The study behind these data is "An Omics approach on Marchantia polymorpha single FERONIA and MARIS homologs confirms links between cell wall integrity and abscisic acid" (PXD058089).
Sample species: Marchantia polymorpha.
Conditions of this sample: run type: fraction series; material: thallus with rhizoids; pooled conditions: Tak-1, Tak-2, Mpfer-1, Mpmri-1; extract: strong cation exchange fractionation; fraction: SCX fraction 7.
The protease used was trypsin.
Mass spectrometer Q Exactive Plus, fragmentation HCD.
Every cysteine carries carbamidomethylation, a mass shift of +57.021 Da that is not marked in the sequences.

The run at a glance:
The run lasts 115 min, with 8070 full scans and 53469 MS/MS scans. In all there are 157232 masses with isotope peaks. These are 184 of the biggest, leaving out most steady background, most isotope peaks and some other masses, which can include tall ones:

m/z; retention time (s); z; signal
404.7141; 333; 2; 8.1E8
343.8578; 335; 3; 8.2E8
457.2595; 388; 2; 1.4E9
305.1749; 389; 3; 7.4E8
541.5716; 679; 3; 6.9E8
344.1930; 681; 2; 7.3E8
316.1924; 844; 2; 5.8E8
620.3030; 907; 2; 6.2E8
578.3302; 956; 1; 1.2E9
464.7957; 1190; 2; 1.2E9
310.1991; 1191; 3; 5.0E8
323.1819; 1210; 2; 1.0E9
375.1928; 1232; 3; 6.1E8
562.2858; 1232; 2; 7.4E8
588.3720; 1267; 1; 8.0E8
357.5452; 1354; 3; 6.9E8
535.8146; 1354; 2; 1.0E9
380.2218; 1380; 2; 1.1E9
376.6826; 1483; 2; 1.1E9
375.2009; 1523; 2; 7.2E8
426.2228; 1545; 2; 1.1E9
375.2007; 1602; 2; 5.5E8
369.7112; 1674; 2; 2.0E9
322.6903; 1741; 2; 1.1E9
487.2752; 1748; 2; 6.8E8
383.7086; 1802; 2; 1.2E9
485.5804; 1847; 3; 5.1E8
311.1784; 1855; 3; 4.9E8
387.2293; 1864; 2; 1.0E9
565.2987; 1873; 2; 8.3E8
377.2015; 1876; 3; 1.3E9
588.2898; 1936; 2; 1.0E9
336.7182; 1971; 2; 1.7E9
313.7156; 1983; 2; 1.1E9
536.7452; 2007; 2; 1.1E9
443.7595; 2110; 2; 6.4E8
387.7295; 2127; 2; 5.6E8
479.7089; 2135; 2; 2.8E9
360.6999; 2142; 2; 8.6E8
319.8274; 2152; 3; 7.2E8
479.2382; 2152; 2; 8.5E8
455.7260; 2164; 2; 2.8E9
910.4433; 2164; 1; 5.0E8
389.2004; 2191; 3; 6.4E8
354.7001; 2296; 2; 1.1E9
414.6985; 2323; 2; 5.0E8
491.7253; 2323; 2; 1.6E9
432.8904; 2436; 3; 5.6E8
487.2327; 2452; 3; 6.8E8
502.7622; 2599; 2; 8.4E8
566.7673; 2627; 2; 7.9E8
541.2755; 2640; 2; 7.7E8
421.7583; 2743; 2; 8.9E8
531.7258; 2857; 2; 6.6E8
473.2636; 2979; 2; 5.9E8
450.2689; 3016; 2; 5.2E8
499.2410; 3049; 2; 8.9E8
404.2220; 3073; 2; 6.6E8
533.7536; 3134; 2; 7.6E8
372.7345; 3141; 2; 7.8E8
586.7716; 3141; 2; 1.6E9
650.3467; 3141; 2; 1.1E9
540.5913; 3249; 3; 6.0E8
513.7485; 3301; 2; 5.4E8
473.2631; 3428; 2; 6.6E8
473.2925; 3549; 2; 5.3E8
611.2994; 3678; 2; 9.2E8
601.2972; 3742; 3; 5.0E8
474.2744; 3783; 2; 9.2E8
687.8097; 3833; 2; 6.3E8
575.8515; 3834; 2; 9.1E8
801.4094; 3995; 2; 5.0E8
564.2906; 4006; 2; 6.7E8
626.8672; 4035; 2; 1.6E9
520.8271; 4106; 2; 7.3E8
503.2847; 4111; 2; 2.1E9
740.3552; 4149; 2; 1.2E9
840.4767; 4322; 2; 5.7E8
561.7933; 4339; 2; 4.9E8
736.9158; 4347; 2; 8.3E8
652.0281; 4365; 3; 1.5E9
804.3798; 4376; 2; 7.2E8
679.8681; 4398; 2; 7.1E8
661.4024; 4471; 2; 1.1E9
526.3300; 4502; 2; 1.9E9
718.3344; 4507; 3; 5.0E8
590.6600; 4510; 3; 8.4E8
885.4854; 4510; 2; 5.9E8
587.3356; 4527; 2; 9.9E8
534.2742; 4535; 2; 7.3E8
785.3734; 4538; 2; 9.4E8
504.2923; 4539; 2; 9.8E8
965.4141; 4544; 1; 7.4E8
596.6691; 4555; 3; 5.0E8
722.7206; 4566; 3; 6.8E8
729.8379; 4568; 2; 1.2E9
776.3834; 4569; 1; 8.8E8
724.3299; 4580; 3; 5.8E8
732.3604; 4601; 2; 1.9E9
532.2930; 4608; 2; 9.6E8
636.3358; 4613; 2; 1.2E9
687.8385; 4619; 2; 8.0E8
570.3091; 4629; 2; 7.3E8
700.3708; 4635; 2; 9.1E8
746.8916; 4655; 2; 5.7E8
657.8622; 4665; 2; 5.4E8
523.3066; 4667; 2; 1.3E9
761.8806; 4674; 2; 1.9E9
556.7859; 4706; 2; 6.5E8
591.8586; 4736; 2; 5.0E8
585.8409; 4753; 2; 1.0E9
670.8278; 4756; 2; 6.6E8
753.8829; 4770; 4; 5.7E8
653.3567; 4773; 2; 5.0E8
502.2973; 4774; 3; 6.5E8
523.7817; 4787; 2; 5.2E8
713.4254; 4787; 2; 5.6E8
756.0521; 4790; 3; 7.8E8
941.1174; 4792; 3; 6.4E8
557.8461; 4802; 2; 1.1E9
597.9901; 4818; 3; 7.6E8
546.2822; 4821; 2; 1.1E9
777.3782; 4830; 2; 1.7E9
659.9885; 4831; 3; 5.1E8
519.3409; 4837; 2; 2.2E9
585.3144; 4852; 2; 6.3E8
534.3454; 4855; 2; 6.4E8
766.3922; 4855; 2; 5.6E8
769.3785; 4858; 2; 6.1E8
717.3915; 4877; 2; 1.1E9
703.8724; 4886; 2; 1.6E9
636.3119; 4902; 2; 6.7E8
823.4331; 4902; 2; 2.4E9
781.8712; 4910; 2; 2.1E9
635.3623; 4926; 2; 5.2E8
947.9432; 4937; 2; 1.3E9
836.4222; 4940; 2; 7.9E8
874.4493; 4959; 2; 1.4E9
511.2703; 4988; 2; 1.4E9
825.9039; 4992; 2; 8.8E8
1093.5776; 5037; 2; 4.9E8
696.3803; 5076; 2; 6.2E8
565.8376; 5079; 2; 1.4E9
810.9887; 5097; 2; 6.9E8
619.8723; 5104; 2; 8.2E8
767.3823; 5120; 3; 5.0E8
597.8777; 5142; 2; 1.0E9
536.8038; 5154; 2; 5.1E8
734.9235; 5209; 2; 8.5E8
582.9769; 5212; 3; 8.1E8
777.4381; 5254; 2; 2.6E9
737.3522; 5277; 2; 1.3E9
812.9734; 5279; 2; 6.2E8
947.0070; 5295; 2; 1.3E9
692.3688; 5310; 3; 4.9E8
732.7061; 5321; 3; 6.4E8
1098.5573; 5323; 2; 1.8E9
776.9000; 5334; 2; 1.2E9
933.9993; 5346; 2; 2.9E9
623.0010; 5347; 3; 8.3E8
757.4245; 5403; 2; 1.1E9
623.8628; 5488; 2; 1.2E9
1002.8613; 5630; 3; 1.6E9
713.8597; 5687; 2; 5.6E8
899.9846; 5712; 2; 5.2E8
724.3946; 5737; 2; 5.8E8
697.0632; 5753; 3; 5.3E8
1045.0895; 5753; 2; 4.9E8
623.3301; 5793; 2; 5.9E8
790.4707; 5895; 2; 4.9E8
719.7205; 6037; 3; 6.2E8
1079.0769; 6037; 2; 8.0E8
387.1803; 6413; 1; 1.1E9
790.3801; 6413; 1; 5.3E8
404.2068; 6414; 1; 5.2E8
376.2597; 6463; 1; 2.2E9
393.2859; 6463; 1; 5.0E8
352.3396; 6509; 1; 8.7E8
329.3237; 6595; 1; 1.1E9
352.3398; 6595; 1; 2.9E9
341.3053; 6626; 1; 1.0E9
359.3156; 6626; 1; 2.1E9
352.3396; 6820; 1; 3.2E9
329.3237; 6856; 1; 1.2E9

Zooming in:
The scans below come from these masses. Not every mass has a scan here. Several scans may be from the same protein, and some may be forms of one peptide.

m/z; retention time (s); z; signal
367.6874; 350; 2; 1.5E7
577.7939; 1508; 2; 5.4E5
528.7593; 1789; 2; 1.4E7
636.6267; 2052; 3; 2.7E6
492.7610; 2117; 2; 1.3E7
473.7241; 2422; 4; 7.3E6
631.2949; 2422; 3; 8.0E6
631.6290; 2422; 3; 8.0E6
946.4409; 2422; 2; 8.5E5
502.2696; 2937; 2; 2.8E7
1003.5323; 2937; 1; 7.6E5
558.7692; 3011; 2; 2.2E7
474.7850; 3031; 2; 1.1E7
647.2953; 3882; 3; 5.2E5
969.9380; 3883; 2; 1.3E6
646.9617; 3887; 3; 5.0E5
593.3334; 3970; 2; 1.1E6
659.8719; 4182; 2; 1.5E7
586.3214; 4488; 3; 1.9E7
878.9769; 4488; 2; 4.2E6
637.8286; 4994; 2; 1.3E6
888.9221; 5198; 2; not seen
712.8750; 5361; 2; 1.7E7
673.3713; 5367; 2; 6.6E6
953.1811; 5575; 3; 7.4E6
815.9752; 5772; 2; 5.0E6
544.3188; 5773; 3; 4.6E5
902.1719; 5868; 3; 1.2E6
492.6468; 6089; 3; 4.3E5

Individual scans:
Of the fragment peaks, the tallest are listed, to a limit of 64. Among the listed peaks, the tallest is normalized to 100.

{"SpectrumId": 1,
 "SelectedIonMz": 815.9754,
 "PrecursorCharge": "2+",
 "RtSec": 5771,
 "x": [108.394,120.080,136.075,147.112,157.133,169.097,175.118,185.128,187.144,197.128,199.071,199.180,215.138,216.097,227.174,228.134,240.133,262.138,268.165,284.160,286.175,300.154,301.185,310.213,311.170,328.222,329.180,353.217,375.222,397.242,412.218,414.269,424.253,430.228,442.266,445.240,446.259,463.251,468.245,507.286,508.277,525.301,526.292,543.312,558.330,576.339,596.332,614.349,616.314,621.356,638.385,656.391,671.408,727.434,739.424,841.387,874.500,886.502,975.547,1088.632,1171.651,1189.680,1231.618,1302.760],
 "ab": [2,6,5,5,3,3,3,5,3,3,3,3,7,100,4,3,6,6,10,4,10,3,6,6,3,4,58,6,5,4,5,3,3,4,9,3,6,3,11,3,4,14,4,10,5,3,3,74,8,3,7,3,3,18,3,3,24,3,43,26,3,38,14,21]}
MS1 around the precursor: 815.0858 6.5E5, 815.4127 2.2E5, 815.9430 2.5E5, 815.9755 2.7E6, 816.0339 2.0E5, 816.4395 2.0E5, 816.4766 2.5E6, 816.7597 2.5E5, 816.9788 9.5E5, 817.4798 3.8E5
Peptide candidates:
  TNILTLTFIPAALDK - very high, 99%
From: Protein kinase domain-containing protein (AXG93_406s1640, A0A176VEG7)
Assigned peaks: 147.112: y1 | 262.138: y2 | 375.222: y3 | 446.259: y4 | 614.349: y6 | 727.434: y7 | 874.500: y8 | 975.547: y9 | 1088.632: y10 | 1189.680: y11 | 1302.760: y12 | 216.097: b2 | 329.180: b3 | 442.266: b4 | 543.312: b5 | 656.391: b6 | 596.332: y6-H2O | 199.071: b2-NH3 | 311.170: b3-H2O | 424.253: b4-H2O | 525.301: b5-H2O | 638.385: b6-H2O | 886.502: b8-H2O | 301.185: a3 | 414.269: a4 | 157.133: internal-AL-CO | 169.097: internal-PA | 185.128: internal-AL | 187.144: internal-LT-CO | 197.128: internal-LT-H2O | 199.180: internal-IL-CO | 215.138: internal-LT | 227.174: internal-IL | 228.134: internal-NI | 240.133: internal-PAA | 300.154: internal-ALD | 310.213: internal-ILT-H2O | 328.222: internal-ILT | 353.217: internal-IPAA | 463.251: internal-TLTF | 468.245: internal-PAALD | 120.080: immonium F

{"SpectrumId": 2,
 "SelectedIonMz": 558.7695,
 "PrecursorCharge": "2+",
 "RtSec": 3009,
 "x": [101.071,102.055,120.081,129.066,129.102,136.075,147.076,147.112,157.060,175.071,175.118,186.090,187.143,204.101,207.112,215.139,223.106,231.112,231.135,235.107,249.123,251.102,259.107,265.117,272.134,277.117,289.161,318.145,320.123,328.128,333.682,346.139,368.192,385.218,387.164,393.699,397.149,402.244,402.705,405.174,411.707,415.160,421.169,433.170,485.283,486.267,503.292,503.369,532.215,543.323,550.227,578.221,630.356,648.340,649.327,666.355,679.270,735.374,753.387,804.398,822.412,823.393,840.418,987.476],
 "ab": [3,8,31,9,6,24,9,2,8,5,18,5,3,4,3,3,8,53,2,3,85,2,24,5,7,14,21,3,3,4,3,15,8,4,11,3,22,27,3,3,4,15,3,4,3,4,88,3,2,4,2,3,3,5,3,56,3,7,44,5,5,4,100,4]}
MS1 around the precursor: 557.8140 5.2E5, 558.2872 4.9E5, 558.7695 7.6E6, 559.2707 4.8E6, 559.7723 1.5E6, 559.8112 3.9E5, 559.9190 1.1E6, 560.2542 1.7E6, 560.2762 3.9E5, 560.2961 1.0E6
Peptide candidates:
  EFSSYTLNR - very high, 99%
From: UBX domain-containing protein (Mp_7g13780, A0AAF6BZA8)
Assigned peaks: 175.118: y1 | 289.161: y2 | 402.244: y3 | 503.292: y4 | 666.355: y5 | 333.682: y5 2+ | 753.387: y6 | 840.418: y7 | 277.117: b2 | 272.134: y2-NH3 | 385.218: y3-NH3 | 485.283: y4-H2O | 486.267: y4-NH3 | 648.340: y5-H2O | 649.327: y5-NH3 | 735.374: y6-H2O | 368.192: y6-H2O 2+ | 822.412: y7-H2O | 823.393: y7-NH3 | 411.707: y7-H2O 2+ | 259.107: b2-H2O | 346.139: b3-H2O | 433.170: b4-H2O | 102.055: a1 | 249.123: a2 | 147.076: internal-SS-CO | 157.060: internal-SS-H2O | 175.071: internal-SS | 187.143: internal-TL-CO | 207.112: internal-FS-CO | 215.139: internal-TL | 223.106: internal-SY-CO | 235.107: internal-FS | 251.102: internal-SY | 265.117: internal-YT | 120.081: immonium F | 136.075: immonium Y

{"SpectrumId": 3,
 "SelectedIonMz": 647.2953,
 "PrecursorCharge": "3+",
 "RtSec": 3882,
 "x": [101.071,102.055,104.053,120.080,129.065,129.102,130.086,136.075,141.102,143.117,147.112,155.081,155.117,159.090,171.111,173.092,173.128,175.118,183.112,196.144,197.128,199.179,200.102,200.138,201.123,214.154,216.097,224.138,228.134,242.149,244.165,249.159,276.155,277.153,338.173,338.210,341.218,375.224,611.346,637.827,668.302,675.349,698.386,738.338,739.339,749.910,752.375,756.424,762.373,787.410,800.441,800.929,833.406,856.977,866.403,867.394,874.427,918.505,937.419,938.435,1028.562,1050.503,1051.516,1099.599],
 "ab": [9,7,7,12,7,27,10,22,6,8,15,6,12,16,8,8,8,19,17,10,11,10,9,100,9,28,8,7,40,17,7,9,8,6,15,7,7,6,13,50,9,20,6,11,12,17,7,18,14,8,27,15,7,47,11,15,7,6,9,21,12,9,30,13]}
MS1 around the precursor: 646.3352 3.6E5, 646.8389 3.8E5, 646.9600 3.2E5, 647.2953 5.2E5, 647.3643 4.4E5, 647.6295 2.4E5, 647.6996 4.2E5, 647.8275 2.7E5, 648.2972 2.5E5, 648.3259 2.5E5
Peptide candidates:
  ATWGAMEASNSASPGLGGM[Oxidation]K via the M+1 peak - low, 60%
  ATWGAMEASNSASP[Oxidation]GLGGMK via the M+1 peak - very low, 30%
From: UBX domain-containing protein (Mp_7g13780, A0AAF6BZA8)
Assigned peaks for the first candidate: 147.112: y1 | 675.349: y7 | 338.173: y7 2+ | 762.373: y8 | 833.406: y9 | 173.092: b2 | 129.102: y1-H2O | 130.086: y1-NH3 | 611.346: y7-CH4SO | 155.081: b2-H2O | 102.055: immonium E | 104.053: immonium M | 159.090: immonium W

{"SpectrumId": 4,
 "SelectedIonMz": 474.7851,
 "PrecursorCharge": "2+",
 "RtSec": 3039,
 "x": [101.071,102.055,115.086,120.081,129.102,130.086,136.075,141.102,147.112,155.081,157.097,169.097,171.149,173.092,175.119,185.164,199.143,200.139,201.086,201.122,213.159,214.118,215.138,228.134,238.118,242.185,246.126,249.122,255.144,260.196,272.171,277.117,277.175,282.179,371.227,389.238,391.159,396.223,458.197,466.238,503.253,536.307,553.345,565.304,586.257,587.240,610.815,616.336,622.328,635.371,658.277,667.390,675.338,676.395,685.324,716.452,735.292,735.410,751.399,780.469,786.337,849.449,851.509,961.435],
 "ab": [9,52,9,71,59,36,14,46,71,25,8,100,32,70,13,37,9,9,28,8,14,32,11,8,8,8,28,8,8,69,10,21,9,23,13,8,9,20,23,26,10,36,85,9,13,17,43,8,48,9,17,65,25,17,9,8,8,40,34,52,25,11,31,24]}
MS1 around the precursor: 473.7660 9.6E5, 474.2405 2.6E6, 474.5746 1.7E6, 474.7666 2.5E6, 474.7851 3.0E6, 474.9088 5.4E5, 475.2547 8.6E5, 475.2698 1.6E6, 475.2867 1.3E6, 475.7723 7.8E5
Peptide candidates:
  PAINPALPR - very high, 99%
From: Protein kinase domain-containing protein (AXG93_406s1640, A0A176VEG7)
Assigned peaks: 175.119: y1 | 272.171: y2 | 553.345: y5 | 277.175: y5 2+ | 667.390: y6 | 780.469: y7 | 851.509: y8 | 169.097: b2 | 282.179: b3 | 396.223: b4 | 255.144: y2-NH3 | 141.102: a2

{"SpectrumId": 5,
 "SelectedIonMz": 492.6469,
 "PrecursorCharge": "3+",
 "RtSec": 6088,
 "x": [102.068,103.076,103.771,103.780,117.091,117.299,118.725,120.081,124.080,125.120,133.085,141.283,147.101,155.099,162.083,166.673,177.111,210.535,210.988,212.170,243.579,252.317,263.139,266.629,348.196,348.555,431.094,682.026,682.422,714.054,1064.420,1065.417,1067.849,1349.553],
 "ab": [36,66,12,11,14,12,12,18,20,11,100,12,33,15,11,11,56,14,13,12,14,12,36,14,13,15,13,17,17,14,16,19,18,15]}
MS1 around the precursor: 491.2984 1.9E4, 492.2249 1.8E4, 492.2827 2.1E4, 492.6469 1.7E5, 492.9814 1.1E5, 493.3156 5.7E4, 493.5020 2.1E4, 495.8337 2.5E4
Peptide candidates: unassigned

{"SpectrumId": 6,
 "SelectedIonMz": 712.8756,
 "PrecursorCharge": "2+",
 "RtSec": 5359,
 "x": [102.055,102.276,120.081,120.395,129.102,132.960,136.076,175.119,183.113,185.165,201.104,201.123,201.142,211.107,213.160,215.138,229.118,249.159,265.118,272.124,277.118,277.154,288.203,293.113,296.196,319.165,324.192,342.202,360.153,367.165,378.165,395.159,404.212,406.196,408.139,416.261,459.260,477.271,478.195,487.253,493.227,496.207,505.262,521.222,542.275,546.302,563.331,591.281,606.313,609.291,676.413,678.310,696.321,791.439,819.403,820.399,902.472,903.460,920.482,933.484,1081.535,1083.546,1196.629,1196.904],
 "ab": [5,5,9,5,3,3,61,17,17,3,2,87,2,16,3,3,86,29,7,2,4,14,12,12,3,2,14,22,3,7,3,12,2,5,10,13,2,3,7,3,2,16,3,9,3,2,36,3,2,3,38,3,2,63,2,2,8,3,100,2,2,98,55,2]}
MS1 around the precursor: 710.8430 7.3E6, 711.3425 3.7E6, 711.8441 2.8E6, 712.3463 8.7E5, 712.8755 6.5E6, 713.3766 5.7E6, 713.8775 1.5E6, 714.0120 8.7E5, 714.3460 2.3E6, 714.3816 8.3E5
Peptide candidates:
  EVLYEDIFQLR - very high, 99%
From: UBX domain-containing protein (Mp_7g13780, A0AAF6BZA8)
Assigned peaks: 175.119: y1 | 288.203: y2 | 416.261: y3 | 563.331: y4 | 676.413: y5 | 791.439: y6 | 920.482: y7 | 1083.546: y8 | 542.275: y8 2+ | 1196.629: y9 | 229.118: b2 | 342.202: b3 | 505.262: b4 | 546.302: y4-NH3 | 902.472: y7-H2O | 903.460: y7-NH3 | 211.107: b2-H2O | 324.192: b3-H2O | 487.253: b4-H2O | 102.055: a1 | 201.123: a2 | 477.271: a4 | 185.165: internal-VL-CO | 213.160: internal-VL | 249.159: internal-LY-CO | 265.118: internal-YE-CO | 277.154: internal-LY | 293.113: internal-YE | 406.196: internal-LYE | 408.139: internal-YED | 521.222: internal-LYED | 120.081: immonium F | 136.076: immonium Y

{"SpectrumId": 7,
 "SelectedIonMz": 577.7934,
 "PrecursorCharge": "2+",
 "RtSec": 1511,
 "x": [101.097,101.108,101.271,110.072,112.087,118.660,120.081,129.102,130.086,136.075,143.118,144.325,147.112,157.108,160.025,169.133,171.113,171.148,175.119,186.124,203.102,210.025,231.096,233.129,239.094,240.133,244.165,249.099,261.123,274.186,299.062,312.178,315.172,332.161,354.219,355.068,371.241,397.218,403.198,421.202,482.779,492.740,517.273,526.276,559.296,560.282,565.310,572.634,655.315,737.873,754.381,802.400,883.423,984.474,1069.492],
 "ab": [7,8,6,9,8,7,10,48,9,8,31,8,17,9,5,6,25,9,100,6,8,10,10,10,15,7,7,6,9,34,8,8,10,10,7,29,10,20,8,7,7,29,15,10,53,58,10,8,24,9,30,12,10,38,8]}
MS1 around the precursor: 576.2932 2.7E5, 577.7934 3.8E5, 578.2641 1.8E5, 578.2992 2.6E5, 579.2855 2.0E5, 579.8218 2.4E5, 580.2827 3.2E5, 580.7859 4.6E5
Peptide candidates:
  AVTEVEHDVR - very high, 99%
From: Magnesium transporter (AXG93_3988s1040, A0A176VLQ9)
Assigned peaks: 175.119: y1 | 274.186: y2 | 526.276: y4 | 655.315: y5 | 754.381: y6 | 883.423: y7 | 984.474: y8 | 492.740: y8 2+ | 171.113: b2 | 157.108: y1-H2O | 143.118: a2 | 244.165: a3 | 110.072: immonium H | 112.087: immonium R-NH3

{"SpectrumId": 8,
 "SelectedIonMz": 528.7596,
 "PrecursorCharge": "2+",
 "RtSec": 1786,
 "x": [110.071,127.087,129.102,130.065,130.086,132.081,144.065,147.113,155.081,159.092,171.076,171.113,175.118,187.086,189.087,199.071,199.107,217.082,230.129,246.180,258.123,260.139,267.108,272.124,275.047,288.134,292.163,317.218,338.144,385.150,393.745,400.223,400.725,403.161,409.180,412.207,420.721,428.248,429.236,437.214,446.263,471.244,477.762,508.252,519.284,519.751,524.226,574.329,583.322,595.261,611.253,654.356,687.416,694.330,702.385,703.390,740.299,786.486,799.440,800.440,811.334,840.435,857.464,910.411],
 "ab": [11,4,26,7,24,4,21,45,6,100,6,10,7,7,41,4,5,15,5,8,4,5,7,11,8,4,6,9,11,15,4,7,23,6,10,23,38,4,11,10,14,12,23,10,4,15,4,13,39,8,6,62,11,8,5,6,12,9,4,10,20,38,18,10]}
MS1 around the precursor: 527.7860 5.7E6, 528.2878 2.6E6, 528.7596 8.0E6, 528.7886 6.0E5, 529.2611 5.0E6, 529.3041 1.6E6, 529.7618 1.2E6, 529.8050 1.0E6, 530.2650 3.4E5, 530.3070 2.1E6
Peptide candidates:
  DTWAHEAVK - very high, 99%
From: UBX domain-containing protein (Mp_7g13780, A0AAF6BZA8)
Assigned peaks: 147.113: y1 | 246.180: y2 | 317.218: y3 | 446.263: y4 | 583.322: y5 | 292.163: y5 2+ | 654.356: y6 | 840.435: y7 | 420.721: y7 2+ | 471.244: y8 2+ | 217.082: b2 | 403.161: b3 | 611.253: b5 | 740.299: b6 | 811.334: b7 | 910.411: b8 | 129.102: y1-H2O | 130.086: y1-NH3 | 428.248: y4-H2O | 429.236: y4-NH3 | 412.207: y7-NH3 2+ | 199.071: b2-H2O | 385.150: b3-H2O | 189.087: a2 | 519.751: precursor-H2O 2+ | 171.113: internal-AV | 230.129: internal-WA-CO | 258.123: internal-WA | 260.139: internal-TW-CO | 267.108: internal-HE | 288.134: internal-TW | 338.144: internal-AHE | 409.180: internal-AHEA | 437.214: internal-HEAV | 524.226: internal-WAHE | 110.071: immonium H | 159.092: immonium W
Probable second peptide in the scan: DGVVLAAEKR [z=2] - 175.118: y1 | 272.124: b3 | 574.329: y5 | 687.416: y6 | 786.486: y7

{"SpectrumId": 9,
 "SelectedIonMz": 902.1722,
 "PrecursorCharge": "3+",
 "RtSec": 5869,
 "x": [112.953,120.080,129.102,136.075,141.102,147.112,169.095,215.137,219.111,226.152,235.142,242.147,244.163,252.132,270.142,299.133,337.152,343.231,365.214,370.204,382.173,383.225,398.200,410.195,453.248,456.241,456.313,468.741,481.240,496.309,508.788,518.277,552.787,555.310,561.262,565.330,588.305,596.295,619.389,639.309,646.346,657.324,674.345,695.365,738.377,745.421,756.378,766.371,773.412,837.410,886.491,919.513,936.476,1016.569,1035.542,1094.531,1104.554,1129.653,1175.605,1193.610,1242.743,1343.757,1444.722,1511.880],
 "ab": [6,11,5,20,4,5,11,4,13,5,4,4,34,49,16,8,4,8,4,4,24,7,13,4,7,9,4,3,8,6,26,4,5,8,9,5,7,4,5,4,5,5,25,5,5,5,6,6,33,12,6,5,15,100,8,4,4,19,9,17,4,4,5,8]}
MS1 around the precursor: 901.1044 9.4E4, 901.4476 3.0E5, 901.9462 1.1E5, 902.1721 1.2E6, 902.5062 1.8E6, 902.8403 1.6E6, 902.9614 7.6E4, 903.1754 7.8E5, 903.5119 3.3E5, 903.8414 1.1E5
Peptide candidates:
  FAYVN[Deamidated]GLAVVSAPATLLPSNVYLVPK - high, 95%
From: Protein kinase domain-containing protein (AXG93_406s1640, A0A176VEG7)
Assigned peaks: 147.112: y1 | 244.163: y2 | 343.231: y3 | 456.313: y4 | 919.513: y8 | 1016.569: y9 | 508.788: y9 2+ | 1129.653: y10 | 565.330: y10 2+ | 1242.743: y11 | 1511.880: y14 | 219.111: b2 | 382.173: b3 | 481.240: b4 | 766.371: b7 | 837.410: b8 | 936.476: b9 | 1035.542: b10 | 1193.610: b12 | 129.102: y1-H2O | 226.152: y2-H2O | 1104.554: b11-H2O | 1175.605: b12-H2O | 453.248: a4 | 738.377: a7 | 141.102: internal-AP-CO | 169.095: internal-AP | 215.137: internal-TL | 242.147: internal-GLA | 252.132: internal-PAT-H2O | 270.142: internal-PAT | 299.133: internal-PSN | 383.225: internal-PATL | 398.200: internal-PSNV | 496.309: internal-PATLL | 561.262: internal-PSNVY | 674.345: internal-PSNVYL | 120.080: immonium F | 136.075: immonium Y

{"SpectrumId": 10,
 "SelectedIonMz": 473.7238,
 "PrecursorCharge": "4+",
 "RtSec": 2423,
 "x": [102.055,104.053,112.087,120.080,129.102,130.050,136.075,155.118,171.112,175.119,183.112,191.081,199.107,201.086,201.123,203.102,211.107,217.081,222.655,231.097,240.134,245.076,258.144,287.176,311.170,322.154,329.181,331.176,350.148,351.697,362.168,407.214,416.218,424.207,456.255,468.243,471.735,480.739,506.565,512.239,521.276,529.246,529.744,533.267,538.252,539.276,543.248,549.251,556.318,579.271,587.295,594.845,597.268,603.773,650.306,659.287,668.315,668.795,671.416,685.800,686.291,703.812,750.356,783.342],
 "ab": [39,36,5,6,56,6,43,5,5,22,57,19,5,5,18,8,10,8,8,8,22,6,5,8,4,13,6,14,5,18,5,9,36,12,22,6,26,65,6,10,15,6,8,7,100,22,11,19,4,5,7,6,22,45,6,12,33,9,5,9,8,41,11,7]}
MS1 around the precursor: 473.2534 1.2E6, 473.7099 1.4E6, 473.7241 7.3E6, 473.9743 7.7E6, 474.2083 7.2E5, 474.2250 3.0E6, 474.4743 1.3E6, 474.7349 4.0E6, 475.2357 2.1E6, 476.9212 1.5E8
Peptide candidates:
  EVEKAEMDEEEELRR - very high, 99%
From: UBX domain-containing protein (Mp_7g13780, A0AAF6BZA8)
Assigned peaks: 175.119: y1 | 222.655: y3 2+ | 287.176: y4 2+ | 351.697: y5 2+ | 416.218: y6 2+ | 480.739: y7 2+ | 538.252: y8 2+ | 603.773: y9 2+ | 703.812: y11 2+ | 512.239: y12 3+ | 556.318: y4-NH3 | 407.214: y6-H2O 2+ | 471.735: y7-H2O 2+ | 529.246: y8-H2O 2+ | 529.744: y8-NH3 2+ | 659.287: y10-H2O 2+ | 211.107: b2-H2O | 468.243: b4-H2O | 539.276: b5-H2O | 102.055: a1 | 201.123: a2 | 201.086: internal-AE | 217.081: internal-DE-CO | 240.134: internal-EK-H2O | 245.076: internal-DE | 258.144: internal-EK | 311.170: internal-EKA-H2O | 329.181: internal-EKA | 104.053: immonium M | 112.087: immonium R-NH3

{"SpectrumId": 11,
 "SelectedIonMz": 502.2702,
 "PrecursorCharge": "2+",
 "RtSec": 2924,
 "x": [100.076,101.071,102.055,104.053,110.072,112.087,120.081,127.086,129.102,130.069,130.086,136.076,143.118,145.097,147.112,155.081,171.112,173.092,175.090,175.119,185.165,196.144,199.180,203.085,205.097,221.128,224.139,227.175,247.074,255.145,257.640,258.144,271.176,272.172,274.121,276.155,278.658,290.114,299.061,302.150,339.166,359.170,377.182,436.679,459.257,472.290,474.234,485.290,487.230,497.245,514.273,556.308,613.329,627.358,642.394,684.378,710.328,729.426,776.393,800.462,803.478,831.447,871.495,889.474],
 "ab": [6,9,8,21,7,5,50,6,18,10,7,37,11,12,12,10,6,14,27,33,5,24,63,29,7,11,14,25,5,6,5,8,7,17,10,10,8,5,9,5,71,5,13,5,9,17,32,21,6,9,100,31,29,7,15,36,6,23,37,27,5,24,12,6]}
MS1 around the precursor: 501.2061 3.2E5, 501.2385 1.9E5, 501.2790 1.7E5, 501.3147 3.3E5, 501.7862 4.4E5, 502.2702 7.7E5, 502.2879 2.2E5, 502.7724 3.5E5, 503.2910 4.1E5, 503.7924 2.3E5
Peptide candidates:
  ATFGIPNQR - very high, 99%
From: Inositol-tetrakisphosphate 1-kinase (MARPO_0181s0012, A0A2R6W1Z8)
Assigned peaks: 175.119: y1 | 514.273: y4 | 257.640: y4 2+ | 627.358: y5 | 684.378: y6 | 831.447: y7 | 173.092: b2 | 377.182: b4 | 497.245: y4-NH3 | 155.081: b2-H2O | 302.150: b3-H2O | 359.170: b4-H2O | 145.097: a2 | 101.071: immonium Q | 112.087: immonium R-NH3 | 120.081: immonium F

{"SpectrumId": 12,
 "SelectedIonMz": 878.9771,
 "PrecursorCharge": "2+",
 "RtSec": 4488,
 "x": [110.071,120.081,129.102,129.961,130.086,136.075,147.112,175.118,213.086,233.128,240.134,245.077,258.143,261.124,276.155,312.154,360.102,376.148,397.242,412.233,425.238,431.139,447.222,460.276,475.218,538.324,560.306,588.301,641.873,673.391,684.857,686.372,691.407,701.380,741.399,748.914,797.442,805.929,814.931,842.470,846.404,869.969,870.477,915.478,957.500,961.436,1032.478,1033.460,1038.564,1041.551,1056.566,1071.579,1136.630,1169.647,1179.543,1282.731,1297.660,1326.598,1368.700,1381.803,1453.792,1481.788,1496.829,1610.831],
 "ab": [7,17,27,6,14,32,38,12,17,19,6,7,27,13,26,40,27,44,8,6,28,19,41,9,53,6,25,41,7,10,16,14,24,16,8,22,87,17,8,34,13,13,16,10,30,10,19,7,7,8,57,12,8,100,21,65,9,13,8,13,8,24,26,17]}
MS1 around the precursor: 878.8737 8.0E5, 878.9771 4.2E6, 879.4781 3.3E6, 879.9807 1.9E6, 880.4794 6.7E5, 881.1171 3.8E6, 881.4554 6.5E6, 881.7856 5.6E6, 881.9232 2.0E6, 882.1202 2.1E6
Peptide candidates:
  YPDVIIVDRPEAIEK - very high, 99%
From: Inositol-tetrakisphosphate 1-kinase (MARPO_0181s0012, A0A2R6W1Z8)
Assigned peaks: 147.112: y1 | 276.155: y2 | 460.276: y4 | 686.372: y6 | 842.470: y7 | 957.500: y8 | 1056.566: y9 | 1169.647: y10 | 1282.731: y11 | 641.873: y11 2+ | 1381.803: y12 | 691.407: y12 2+ | 1496.829: y13 | 748.914: y13 2+ | 797.442: y14 2+ | 261.124: b2 | 376.148: b3 | 475.218: b4 | 588.301: b5 | 701.380: b6 | 915.478: b8 | 1071.579: b9 | 1297.660: b11 | 1368.700: b12 | 684.857: b12 2+ | 1481.788: b13 | 741.399: b13 2+ | 1610.831: b14 | 805.929: b14 2+ | 129.102: y1-H2O | 130.086: y1-NH3 | 258.143: y2-H2O | 1038.564: y9-H2O | 233.128: a2 | 447.222: a4 | 560.306: a5 | 673.391: a6 | 1453.792: a13 | 869.969: precursor-H2O 2+ | 213.086: internal-PD | 312.154: internal-PDV | 425.238: internal-PDVI | 538.324: internal-PDVII | 136.075: immonium Y | 870.477: precursor-H2O 2+ isotope

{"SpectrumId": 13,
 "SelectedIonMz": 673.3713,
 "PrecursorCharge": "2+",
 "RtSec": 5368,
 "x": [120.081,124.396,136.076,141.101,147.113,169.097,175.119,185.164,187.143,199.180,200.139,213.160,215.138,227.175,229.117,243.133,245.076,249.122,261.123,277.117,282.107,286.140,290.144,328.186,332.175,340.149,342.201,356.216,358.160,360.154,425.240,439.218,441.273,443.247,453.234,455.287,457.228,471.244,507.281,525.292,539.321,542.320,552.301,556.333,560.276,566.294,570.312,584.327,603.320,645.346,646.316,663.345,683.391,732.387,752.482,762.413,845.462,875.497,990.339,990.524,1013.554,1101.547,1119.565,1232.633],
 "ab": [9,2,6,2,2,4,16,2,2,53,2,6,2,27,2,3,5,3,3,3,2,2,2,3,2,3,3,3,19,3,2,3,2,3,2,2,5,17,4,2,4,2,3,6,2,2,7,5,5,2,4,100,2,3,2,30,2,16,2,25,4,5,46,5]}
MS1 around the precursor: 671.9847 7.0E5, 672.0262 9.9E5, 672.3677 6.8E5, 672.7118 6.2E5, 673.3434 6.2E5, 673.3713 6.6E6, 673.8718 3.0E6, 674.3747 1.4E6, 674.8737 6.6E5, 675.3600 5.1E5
Peptide candidates:
  LLEDLVPYLDR - very high, 99%
From: UBX domain-containing protein (Mp_7g13780, A0AAF6BZA8)
Assigned peaks: 175.119: y1 | 290.144: y2 | 566.294: y4 | 663.345: y5 | 332.175: y5 2+ | 762.413: y6 | 875.497: y7 | 990.524: y8 | 1119.565: y9 | 227.175: b2 | 356.216: b3 | 471.244: b4 | 584.327: b5 | 683.391: b6 | 646.316: y5-NH3 | 1101.547: y9-H2O | 453.234: b4-H2O | 199.180: a2 | 443.247: a4 | 556.333: a5 | 185.164: internal-LV-CO | 213.160: internal-LV | 215.138: internal-LE-CO | 229.117: internal-DL | 243.133: internal-LE | 245.076: internal-ED | 261.123: internal-PY | 328.186: internal-DLV | 340.149: internal-LED-H2O | 358.160: internal-LED | 425.240: internal-DLVP | 457.228: internal-EDLV | 136.076: immonium Y

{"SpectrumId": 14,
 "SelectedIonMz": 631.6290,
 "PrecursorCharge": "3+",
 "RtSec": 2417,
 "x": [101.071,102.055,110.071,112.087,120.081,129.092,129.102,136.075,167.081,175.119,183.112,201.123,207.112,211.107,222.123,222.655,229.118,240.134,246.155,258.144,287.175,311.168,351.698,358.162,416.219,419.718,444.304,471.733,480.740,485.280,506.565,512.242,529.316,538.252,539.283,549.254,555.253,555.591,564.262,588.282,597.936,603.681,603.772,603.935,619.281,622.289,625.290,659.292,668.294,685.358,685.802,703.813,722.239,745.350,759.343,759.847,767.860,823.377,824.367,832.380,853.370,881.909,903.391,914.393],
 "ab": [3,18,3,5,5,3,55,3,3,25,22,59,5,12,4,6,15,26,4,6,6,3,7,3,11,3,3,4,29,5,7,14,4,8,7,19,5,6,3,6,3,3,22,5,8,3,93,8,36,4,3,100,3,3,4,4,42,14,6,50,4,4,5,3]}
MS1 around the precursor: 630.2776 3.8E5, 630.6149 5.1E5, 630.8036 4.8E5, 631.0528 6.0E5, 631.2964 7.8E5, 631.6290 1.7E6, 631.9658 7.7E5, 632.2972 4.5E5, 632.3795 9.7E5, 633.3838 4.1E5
Peptide candidates:
  EVEKAEMDEEEELRR via the M+1 peak - very high, 99%
From: UBX domain-containing protein (Mp_7g13780, A0AAF6BZA8)
Assigned peaks: 175.119: y1 | 444.304: y3 | 222.655: y3 2+ | 287.175: y4 2+ | 351.698: y5 2+ | 416.219: y6 2+ | 480.740: y7 2+ | 538.252: y8 2+ | 603.772: y9 2+ | 668.294: y10 2+ | 703.813: y11 2+ | 767.860: y12 2+ | 512.242: y12 3+ | 832.380: y13 2+ | 555.253: y13 3+ | 881.909: y14 2+ | 588.282: y14 3+ | 229.118: b2 | 358.162: b3 | 685.358: y5-NH3 | 471.733: y7-H2O 2+ | 659.292: y10-H2O 2+ | 759.343: y12-NH3 2+ | 823.377: y13-H2O 2+ | 211.107: b2-H2O | 539.283: b5-H2O | 914.393: b8-H2O | 102.055: a1 | 201.123: a2 | 625.290: precursor-H2O 3+ | 240.134: internal-EK-H2O | 258.144: internal-EK | 112.087: immonium R-NH3 | 555.591: y13 3+ isotope | 759.847: y12-NH3 2+ isotope

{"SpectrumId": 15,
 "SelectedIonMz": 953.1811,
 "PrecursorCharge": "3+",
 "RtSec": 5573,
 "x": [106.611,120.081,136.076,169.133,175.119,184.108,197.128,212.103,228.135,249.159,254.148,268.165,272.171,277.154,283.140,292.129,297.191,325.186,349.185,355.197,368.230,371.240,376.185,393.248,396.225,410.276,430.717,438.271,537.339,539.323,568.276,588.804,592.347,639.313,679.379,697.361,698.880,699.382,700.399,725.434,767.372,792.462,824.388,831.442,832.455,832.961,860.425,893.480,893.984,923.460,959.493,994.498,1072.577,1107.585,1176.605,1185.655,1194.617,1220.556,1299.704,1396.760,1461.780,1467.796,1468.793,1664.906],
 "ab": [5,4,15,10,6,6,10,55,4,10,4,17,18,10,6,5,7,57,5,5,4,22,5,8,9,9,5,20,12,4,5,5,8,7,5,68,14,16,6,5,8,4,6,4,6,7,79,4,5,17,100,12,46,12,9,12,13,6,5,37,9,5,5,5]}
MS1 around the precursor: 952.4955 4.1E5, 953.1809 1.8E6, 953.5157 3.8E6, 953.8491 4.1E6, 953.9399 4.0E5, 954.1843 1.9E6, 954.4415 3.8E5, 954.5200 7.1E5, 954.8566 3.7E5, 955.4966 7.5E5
Peptide candidates:
  YLYGAAQGVALSPVAPNLIVYPNDVPR - very high, 99%
From: Protein kinase domain-containing protein (AXG93_406s1640, A0A176VEG7)
Assigned peaks: 175.119: y1 | 272.171: y2 | 371.240: y3 | 697.361: y6 | 349.185: y6 2+ | 860.425: y7 | 430.717: y7 2+ | 959.493: y8 | 1072.577: y9 | 1185.655: y10 | 1299.704: y11 | 1396.760: y12 | 698.880: y12 2+ | 1467.796: y13 | 832.455: y15 2+ | 277.154: b2 | 568.276: b5 | 639.313: b6 | 767.372: b7 | 824.388: b8 | 923.460: b9 | 994.498: b10 | 1107.585: b11 | 1194.617: b12 | 1461.780: b15 | 1176.605: b12-H2O | 249.159: a2 | 169.133: internal-PV-CO | 184.108: internal-PN-CO | 197.128: internal-PV | 212.103: internal-PN | 228.135: internal-NL | 268.165: internal-PVA | 283.140: internal-APN | 292.129: internal-YGA | 325.186: internal-PNL | 355.197: internal-SPVA | 396.225: internal-APNL | 438.271: internal-PNLI | 537.339: internal-PNLIV | 592.347: internal-PVAPNL | 700.399: internal-PNLIVY | 136.076: immonium Y | 699.382: y12 2+ isotope | 832.961: y15 2+ isotope | 1468.793: y13 isotope

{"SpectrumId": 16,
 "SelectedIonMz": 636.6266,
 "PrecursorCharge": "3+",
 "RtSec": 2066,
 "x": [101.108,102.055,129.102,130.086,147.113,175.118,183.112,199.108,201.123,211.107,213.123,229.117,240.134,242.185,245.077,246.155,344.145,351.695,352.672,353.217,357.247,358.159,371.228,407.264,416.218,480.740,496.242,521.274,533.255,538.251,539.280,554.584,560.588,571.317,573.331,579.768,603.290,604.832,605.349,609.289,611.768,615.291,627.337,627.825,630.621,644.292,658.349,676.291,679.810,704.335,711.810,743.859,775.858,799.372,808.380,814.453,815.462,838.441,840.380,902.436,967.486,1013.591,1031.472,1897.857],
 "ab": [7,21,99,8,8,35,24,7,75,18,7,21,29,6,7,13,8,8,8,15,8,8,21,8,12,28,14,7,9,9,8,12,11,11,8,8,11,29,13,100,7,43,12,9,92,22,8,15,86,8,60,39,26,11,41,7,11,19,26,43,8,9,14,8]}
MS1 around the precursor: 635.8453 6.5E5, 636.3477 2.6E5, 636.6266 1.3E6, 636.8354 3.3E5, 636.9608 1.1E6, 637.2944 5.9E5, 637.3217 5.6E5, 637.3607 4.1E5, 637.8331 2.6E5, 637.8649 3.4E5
Relative to scan 10, this peptide measures about 15.99 Da heavier. The peaks in common include scan 10's y1, y5 2+, y6 2+, y7 2+ and y8 2+. Moved by the same mass, divided by the ion's charge: that scan's y9 2+ to 611.768, y11 2+ to 711.810.
Peptide candidates:
  EVEKAEM[Oxidation]DEEEELRR - very high, 99%
From: UBX domain-containing protein (Mp_7g13780, A0AAF6BZA8)
Assigned peaks: 175.118: y1 | 351.695: y5 2+ | 416.218: y6 2+ | 480.740: y7 2+ | 538.251: y8 2+ | 611.768: y9 2+ | 676.291: y10 2+ | 711.810: y11 2+ | 775.858: y12 2+ | 840.380: y13 2+ | 560.588: y13 3+ | 229.117: b2 | 358.159: b3 | 579.768: y9-CH4SO 2+ | 644.292: y10-CH4SO 2+ | 679.810: y11-CH4SO 2+ | 743.859: y12-CH4SO 2+ | 808.380: y13-CH4SO 2+ | 211.107: b2-H2O | 539.280: b5-H2O | 102.055: a1 | 201.123: a2 | 615.291: precursor-CH4SO 3+ | 630.621: precursor-H2O 3+ | 101.108: immonium K

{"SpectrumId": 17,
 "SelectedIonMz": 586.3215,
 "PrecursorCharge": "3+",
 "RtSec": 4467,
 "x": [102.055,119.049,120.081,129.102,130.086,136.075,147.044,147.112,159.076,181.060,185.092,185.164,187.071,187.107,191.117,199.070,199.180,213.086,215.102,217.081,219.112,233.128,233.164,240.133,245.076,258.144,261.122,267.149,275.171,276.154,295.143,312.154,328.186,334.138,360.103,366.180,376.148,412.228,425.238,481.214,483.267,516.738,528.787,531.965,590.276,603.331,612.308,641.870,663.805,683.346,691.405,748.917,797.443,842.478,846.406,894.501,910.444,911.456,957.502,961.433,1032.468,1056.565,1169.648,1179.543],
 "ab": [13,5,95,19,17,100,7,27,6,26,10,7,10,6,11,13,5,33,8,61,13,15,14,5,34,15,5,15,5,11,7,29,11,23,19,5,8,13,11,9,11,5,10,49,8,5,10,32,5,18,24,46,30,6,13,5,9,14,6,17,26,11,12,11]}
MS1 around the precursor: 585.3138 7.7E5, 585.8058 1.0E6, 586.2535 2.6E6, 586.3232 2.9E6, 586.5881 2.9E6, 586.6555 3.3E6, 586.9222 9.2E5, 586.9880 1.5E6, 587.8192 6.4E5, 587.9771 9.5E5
The same neutral mass as scan 12, in a different charge state and at about the same time. Shared peaks include that scan's y7, y8, y9, y10, y11 2+, y12 2+, y13 2+ and y14 2+.
Peptide candidates:
  YPDVIIVDRPEAIEK - very high, 99%
From: Inositol-tetrakisphosphate 1-kinase (MARPO_0181s0012, A0A2R6W1Z8)
Assigned peaks: 147.112: y1 | 276.154: y2 | 842.478: y7 | 957.502: y8 | 1056.565: y9 | 528.787: y9 2+ | 1169.648: y10 | 641.870: y11 2+ | 691.405: y12 2+ | 748.917: y13 2+ | 797.443: y14 2+ | 531.965: y14 3+ | 261.122: b2 | 376.148: b3 | 129.102: y1-H2O | 130.086: y1-NH3 | 258.144: y2-H2O | 233.128: a2 | 312.154: internal-PDV | 328.186: internal-DVI | 425.238: internal-PDVI | 102.055: immonium E | 136.075: immonium Y
Probable second peptide in the scan: DEDAFFADYAEAHQK [z=3] - 245.076: b2 | 275.171: y2 | 360.103: b3 | 412.228: y3 | 483.267: y4 | 612.308: y5 | 683.346: y6 | 846.406: y7 | 961.433: y8 | 1032.468: y9 | 1179.543: y10

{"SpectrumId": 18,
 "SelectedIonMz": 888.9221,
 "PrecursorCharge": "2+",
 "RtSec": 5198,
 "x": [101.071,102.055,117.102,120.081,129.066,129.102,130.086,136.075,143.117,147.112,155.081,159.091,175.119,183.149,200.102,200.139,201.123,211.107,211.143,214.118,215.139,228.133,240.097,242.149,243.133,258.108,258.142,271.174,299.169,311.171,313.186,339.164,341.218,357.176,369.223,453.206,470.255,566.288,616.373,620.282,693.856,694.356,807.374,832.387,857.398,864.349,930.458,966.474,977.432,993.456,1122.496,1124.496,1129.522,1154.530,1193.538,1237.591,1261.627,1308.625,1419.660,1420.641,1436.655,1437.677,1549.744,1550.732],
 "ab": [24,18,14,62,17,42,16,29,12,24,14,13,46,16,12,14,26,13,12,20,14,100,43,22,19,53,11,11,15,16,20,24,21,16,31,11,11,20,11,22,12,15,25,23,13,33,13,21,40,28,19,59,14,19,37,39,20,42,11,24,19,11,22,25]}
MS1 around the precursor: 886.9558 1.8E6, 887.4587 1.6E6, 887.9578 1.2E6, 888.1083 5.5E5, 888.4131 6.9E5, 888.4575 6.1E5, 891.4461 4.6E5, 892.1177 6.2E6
Peptide candidates:
  EQVNIAEWAM[Oxidation]QWQK - very high, 99%
From: Protein kinase domain-containing protein (AXG93_406s1640, A0A176VEG7)
Assigned peaks: 147.112: y1 | 807.374: y6 | 993.456: y7 | 1122.496: y8 | 1193.538: y9 | 258.108: b2 | 357.176: b3 | 129.102: y1-H2O | 130.086: y1-NH3 | 258.142: y2-NH3 | 240.097: b2-H2O | 339.164: b3-H2O | 453.206: b4-H2O | 566.288: b5-H2O | 102.055: a1 | 299.169: internal-NIA | 101.071: immonium Q | 159.091: immonium W
Probable second peptide in the scan: VQLQALFLEDGQMER [z=2] - 175.119: y1 | 228.133: b2 | 341.218: b3 | 620.282: y5 | 864.349: y7 | 977.432: y8 | 1124.496: y9 | 1237.591: y10 | 1308.625: y11

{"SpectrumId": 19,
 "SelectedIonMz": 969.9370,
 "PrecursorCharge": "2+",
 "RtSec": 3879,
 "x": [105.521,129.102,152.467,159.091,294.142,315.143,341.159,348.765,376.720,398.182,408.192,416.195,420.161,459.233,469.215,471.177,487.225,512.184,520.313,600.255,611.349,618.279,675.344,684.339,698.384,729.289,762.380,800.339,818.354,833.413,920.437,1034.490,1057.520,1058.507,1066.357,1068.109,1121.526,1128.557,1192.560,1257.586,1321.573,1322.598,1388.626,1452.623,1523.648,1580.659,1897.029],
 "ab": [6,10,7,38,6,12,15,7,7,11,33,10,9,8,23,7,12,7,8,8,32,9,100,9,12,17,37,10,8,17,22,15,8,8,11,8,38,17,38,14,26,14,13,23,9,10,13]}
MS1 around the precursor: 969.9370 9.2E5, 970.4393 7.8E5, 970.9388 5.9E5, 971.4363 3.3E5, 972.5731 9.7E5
Peptide candidates:
  ATWGAMEASNSASPGLGGM[Oxidation]K - very high, 99%
From: UBX domain-containing protein (Mp_7g13780, A0AAF6BZA8)
Assigned peaks: 408.192: y4 | 675.344: y7 | 762.380: y8 | 833.413: y9 | 920.437: y10 | 1034.490: y11 | 1121.526: y12 | 1192.560: y13 | 1452.623: y15 | 416.195: b4 | 487.225: b5 | 618.279: b6 | 818.354: b8 | 129.102: y1-H2O | 611.349: y7-CH4SO | 698.384: y8-CH4SO | 1057.520: y12-CH4SO | 1128.557: y13-CH4SO | 341.159: b3-H2O | 398.182: b4-H2O | 469.215: b5-H2O | 600.255: b6-H2O | 729.289: b7-H2O | 800.339: b8-H2O | 459.233: a5 | 315.143: internal-WGA | 159.091: immonium W

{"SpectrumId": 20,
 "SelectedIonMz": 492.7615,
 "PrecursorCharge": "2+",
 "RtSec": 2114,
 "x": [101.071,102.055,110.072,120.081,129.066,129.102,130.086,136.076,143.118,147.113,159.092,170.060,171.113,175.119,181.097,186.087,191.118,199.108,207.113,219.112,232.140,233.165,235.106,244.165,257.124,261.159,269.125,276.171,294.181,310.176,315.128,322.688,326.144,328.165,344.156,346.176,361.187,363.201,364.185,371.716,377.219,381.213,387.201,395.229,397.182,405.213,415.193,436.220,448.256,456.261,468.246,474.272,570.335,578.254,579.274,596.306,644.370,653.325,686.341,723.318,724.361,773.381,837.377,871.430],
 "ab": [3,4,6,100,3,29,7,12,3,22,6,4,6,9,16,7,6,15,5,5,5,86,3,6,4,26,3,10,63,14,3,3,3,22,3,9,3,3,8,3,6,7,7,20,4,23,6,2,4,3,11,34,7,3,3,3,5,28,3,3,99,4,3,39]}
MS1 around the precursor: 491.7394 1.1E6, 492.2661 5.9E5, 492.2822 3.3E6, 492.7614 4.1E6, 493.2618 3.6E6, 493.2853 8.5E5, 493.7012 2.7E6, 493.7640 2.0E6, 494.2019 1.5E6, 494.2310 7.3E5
Peptide candidates:
  IFAGQSAYK - very high, 99%
From: Protein kinase domain-containing protein (AXG93_406s1640, A0A176VEG7)
Assigned peaks: 147.113: y1 | 310.176: y2 | 381.213: y3 | 468.246: y4 | 596.306: y5 | 653.325: y6 | 724.361: y7 | 871.430: y8 | 436.220: y8 2+ | 261.159: b2 | 129.102: y1-H2O | 130.086: y1-NH3 | 363.201: y3-H2O | 364.185: y3-NH3 | 579.274: y5-NH3 | 233.165: a2 | 129.066: internal-AG | 186.087: internal-GQ | 191.118: internal-FA-CO | 207.113: internal-AY-CO | 219.112: internal-FA | 235.106: internal-AY | 257.124: internal-AGQ | 344.156: internal-AGQS | 101.071: immonium Q | 120.081: immonium F | 136.076: immonium Y

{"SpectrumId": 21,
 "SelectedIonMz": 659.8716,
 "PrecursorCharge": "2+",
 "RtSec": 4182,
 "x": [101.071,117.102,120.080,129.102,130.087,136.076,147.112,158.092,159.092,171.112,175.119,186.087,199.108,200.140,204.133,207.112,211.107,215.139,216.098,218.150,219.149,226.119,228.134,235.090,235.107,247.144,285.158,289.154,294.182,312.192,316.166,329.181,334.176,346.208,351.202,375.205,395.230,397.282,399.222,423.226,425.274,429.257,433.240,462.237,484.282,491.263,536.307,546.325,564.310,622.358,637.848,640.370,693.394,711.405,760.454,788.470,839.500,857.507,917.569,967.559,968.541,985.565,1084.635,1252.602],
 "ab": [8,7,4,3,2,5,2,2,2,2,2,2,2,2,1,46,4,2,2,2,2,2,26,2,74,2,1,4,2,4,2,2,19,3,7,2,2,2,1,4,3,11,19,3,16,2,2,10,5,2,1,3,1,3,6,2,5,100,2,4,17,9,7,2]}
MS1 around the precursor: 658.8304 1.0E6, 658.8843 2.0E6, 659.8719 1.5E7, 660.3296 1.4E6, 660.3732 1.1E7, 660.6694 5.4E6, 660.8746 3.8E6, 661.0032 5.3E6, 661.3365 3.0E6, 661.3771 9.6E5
Peptide candidates:
  SFVQPTLISQAK - very high, 99%
From: Inositol-tetrakisphosphate 1-kinase (MARPO_0181s0012, A0A2R6W1Z8)
Assigned peaks: 147.112: y1 | 218.150: y2 | 346.208: y3 | 433.240: y4 | 546.325: y5 | 760.454: y7 | 857.507: y8 | 429.257: y8 2+ | 985.565: y9 | 1084.635: y10 | 235.107: b2 | 334.176: b3 | 462.237: b4 | 129.102: y1-H2O | 130.087: y1-NH3 | 200.140: y2-H2O | 329.181: y3-NH3 | 839.500: y8-H2O | 967.559: y9-H2O | 968.541: y9-NH3 | 484.282: y9-H2O 2+ | 316.166: b3-H2O | 207.112: a2 | 171.112: internal-PT-CO | 199.108: internal-PT | 215.139: internal-TL | 216.098: internal-SQ | 219.149: internal-FV-CO | 226.119: internal-QP | 228.134: internal-VQ | 247.144: internal-FV | 294.182: internal-PTL-H2O | 312.192: internal-PTL | 375.205: internal-FVQ | 425.274: internal-PTLI | 101.071: immonium Q | 120.080: immonium F

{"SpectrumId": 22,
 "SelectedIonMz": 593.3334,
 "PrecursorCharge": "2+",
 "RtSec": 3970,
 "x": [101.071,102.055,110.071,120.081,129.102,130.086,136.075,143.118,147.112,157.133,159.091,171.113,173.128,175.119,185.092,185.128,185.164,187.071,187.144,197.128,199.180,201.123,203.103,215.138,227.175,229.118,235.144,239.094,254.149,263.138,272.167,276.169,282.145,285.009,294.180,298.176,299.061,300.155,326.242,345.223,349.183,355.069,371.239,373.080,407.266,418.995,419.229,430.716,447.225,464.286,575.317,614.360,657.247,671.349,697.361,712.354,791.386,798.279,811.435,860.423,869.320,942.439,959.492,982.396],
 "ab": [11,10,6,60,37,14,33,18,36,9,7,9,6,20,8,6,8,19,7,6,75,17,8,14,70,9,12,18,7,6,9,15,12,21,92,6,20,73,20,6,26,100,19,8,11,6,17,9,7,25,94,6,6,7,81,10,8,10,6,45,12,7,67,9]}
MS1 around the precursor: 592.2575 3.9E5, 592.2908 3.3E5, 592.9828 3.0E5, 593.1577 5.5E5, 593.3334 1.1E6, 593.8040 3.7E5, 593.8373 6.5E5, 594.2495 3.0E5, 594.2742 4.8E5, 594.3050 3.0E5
Compared with scan 15, this peptide measures about 1671.87 Da lighter. Recurring here: that scan's y1, y2, y3, y6, y6 2+, y7, y7 2+ and y8.
Peptide candidates:
  LIVYPNDVPR - very high, 99%
From: Protein kinase domain-containing protein (AXG93_406s1640, A0A176VEG7)
Assigned peaks: 175.119: y1 | 272.167: y2 | 371.239: y3 | 697.361: y6 | 349.183: y6 2+ | 860.423: y7 | 430.716: y7 2+ | 959.492: y8 | 227.175: b2 | 326.242: b3 | 199.180: a2 | 136.075: immonium Y

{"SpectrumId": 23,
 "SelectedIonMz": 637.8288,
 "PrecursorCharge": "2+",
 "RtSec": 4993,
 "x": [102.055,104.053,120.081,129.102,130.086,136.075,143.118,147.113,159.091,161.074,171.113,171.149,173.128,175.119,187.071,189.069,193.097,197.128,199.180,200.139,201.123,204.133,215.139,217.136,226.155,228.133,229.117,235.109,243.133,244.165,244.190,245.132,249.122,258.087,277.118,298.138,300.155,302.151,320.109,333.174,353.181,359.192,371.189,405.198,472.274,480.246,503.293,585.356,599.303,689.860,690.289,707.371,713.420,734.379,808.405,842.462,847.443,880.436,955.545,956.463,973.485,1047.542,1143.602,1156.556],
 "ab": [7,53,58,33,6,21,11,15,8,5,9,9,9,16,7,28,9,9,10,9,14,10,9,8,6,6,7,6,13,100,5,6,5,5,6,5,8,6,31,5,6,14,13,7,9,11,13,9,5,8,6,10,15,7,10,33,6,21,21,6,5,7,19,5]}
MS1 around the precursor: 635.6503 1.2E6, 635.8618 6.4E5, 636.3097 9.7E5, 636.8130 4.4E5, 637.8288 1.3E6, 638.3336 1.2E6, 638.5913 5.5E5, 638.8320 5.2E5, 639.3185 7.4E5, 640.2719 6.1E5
Peptide candidates:
  MGMLEQIIDPK - very high, 99%
From: Protein kinase domain-containing protein (AXG93_406s1640, A0A176VEG7)
Assigned peaks: 147.113: y1 | 244.165: y2 | 359.192: y3 | 472.274: y4 | 585.356: y5 | 713.420: y6 | 842.462: y7 | 955.545: y8 | 1143.602: y10 | 189.069: b2 | 320.109: b3 | 690.289: b6 | 129.102: y1-H2O | 130.086: y1-NH3 | 226.155: y2-H2O | 161.074: a2 | 201.123: internal-ID-CO | 215.139: internal-LE-CO | 217.136: internal-ML-CO | 229.117: internal-ID | 243.133: internal-LE | 245.132: internal-ML | 302.151: internal-GML | 353.181: internal-LEQ-H2O | 371.189: internal-LEQ | 102.055: immonium E | 104.053: immonium M

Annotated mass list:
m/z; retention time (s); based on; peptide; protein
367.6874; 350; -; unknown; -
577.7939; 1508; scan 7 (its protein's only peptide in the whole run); AVTEVEHDVR; Magnesium transporter (A0A176VLQ9) (rests on one peptide)
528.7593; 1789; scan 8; DTWAHEAVK; UBX domain-containing protein (A0AAF6BZA8)
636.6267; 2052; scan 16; EVEKAEM[Oxidation]DEEEELRR; UBX domain-containing protein (A0AAF6BZA8)
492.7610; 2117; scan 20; IFAGQSAYK; Protein kinase domain-containing protein (A0A176VEG7)
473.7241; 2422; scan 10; EVEKAEMDEEEELRR; UBX domain-containing protein (A0AAF6BZA8)
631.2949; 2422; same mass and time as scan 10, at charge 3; EVEKAEMDEEEELRR; UBX domain-containing protein (A0AAF6BZA8)
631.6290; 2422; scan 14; EVEKAEMDEEEELRR via the M+1 peak; UBX domain-containing protein (A0AAF6BZA8)
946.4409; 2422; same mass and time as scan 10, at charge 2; EVEKAEMDEEEELRR; UBX domain-containing protein (A0AAF6BZA8)
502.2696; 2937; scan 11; ATFGIPNQR; Inositol-tetrakisphosphate 1-kinase (A0A2R6W1Z8)
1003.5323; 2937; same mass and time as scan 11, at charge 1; ATFGIPNQR; Inositol-tetrakisphosphate 1-kinase (A0A2R6W1Z8)
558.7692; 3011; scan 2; EFSSYTLNR; UBX domain-containing protein (A0AAF6BZA8)
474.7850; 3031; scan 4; PAINPALPR; Protein kinase domain-containing protein (A0A176VEG7)
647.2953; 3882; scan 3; ATWGAMEASNSASPGLGGM[Oxidation]K via the M+1 peak (site uncertain); UBX domain-containing protein (A0AAF6BZA8)
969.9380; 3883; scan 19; ATWGAMEASNSASPGLGGM[Oxidation]K; UBX domain-containing protein (A0AAF6BZA8)
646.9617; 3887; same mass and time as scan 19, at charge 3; ATWGAMEASNSASPGLGGM[Oxidation]K; UBX domain-containing protein (A0AAF6BZA8)
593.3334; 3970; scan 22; LIVYPNDVPR; Protein kinase domain-containing protein (A0A176VEG7)
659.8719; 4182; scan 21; SFVQPTLISQAK; Inositol-tetrakisphosphate 1-kinase (A0A2R6W1Z8)
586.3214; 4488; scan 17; YPDVIIVDRPEAIEK; Inositol-tetrakisphosphate 1-kinase (A0A2R6W1Z8)
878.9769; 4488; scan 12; YPDVIIVDRPEAIEK; Inositol-tetrakisphosphate 1-kinase (A0A2R6W1Z8)
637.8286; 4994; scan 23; MGMLEQIIDPK; Protein kinase domain-containing protein (A0A176VEG7)
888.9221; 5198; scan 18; EQVNIAEWAM[Oxidation]QWQK; Protein kinase domain-containing protein (A0A176VEG7)
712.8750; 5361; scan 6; EVLYEDIFQLR; UBX domain-containing protein (A0AAF6BZA8)
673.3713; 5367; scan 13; LLEDLVPYLDR; UBX domain-containing protein (A0AAF6BZA8)
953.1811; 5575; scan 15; YLYGAAQGVALSPVAPNLIVYPNDVPR; Protein kinase domain-containing protein (A0A176VEG7)
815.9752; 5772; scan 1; TNILTLTFIPAALDK; Protein kinase domain-containing protein (A0A176VEG7)
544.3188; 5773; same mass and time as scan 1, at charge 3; TNILTLTFIPAALDK; Protein kinase domain-containing protein (A0A176VEG7)
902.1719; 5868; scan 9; FAYVN[Deamidated]GLAVVSAPATLLPSNVYLVPK; Protein kinase domain-containing protein (A0A176VEG7)
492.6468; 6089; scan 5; unknown; -

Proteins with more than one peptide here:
- Scans 1, 4, 9, 15, 18, 20, 22 and 23: 8 peptides of Protein kinase domain-containing protein (AXG93_406s1640, A0A176VEG7). These scans cover residues 128-136, 196-236, 279-305 and 753-786 of its 958 residues.
- Scans 2, 3, 6, 8, 10, 13, 14, 16 and 19: 6 peptides of UBX domain-containing protein (Mp_7g13780, A0AAF6BZA8). These scans cover residues 108-118, 146-165, 207-224, 281-291 and 322-336 of its 478 residues.
- Scans 11, 12, 17 and 21: 3 peptides of Inositol-tetrakisphosphate 1-kinase (MARPO_0181s0012, A0A2R6W1Z8). These scans cover residues 20-31, 75-89 and 110-118 of its 326 residues.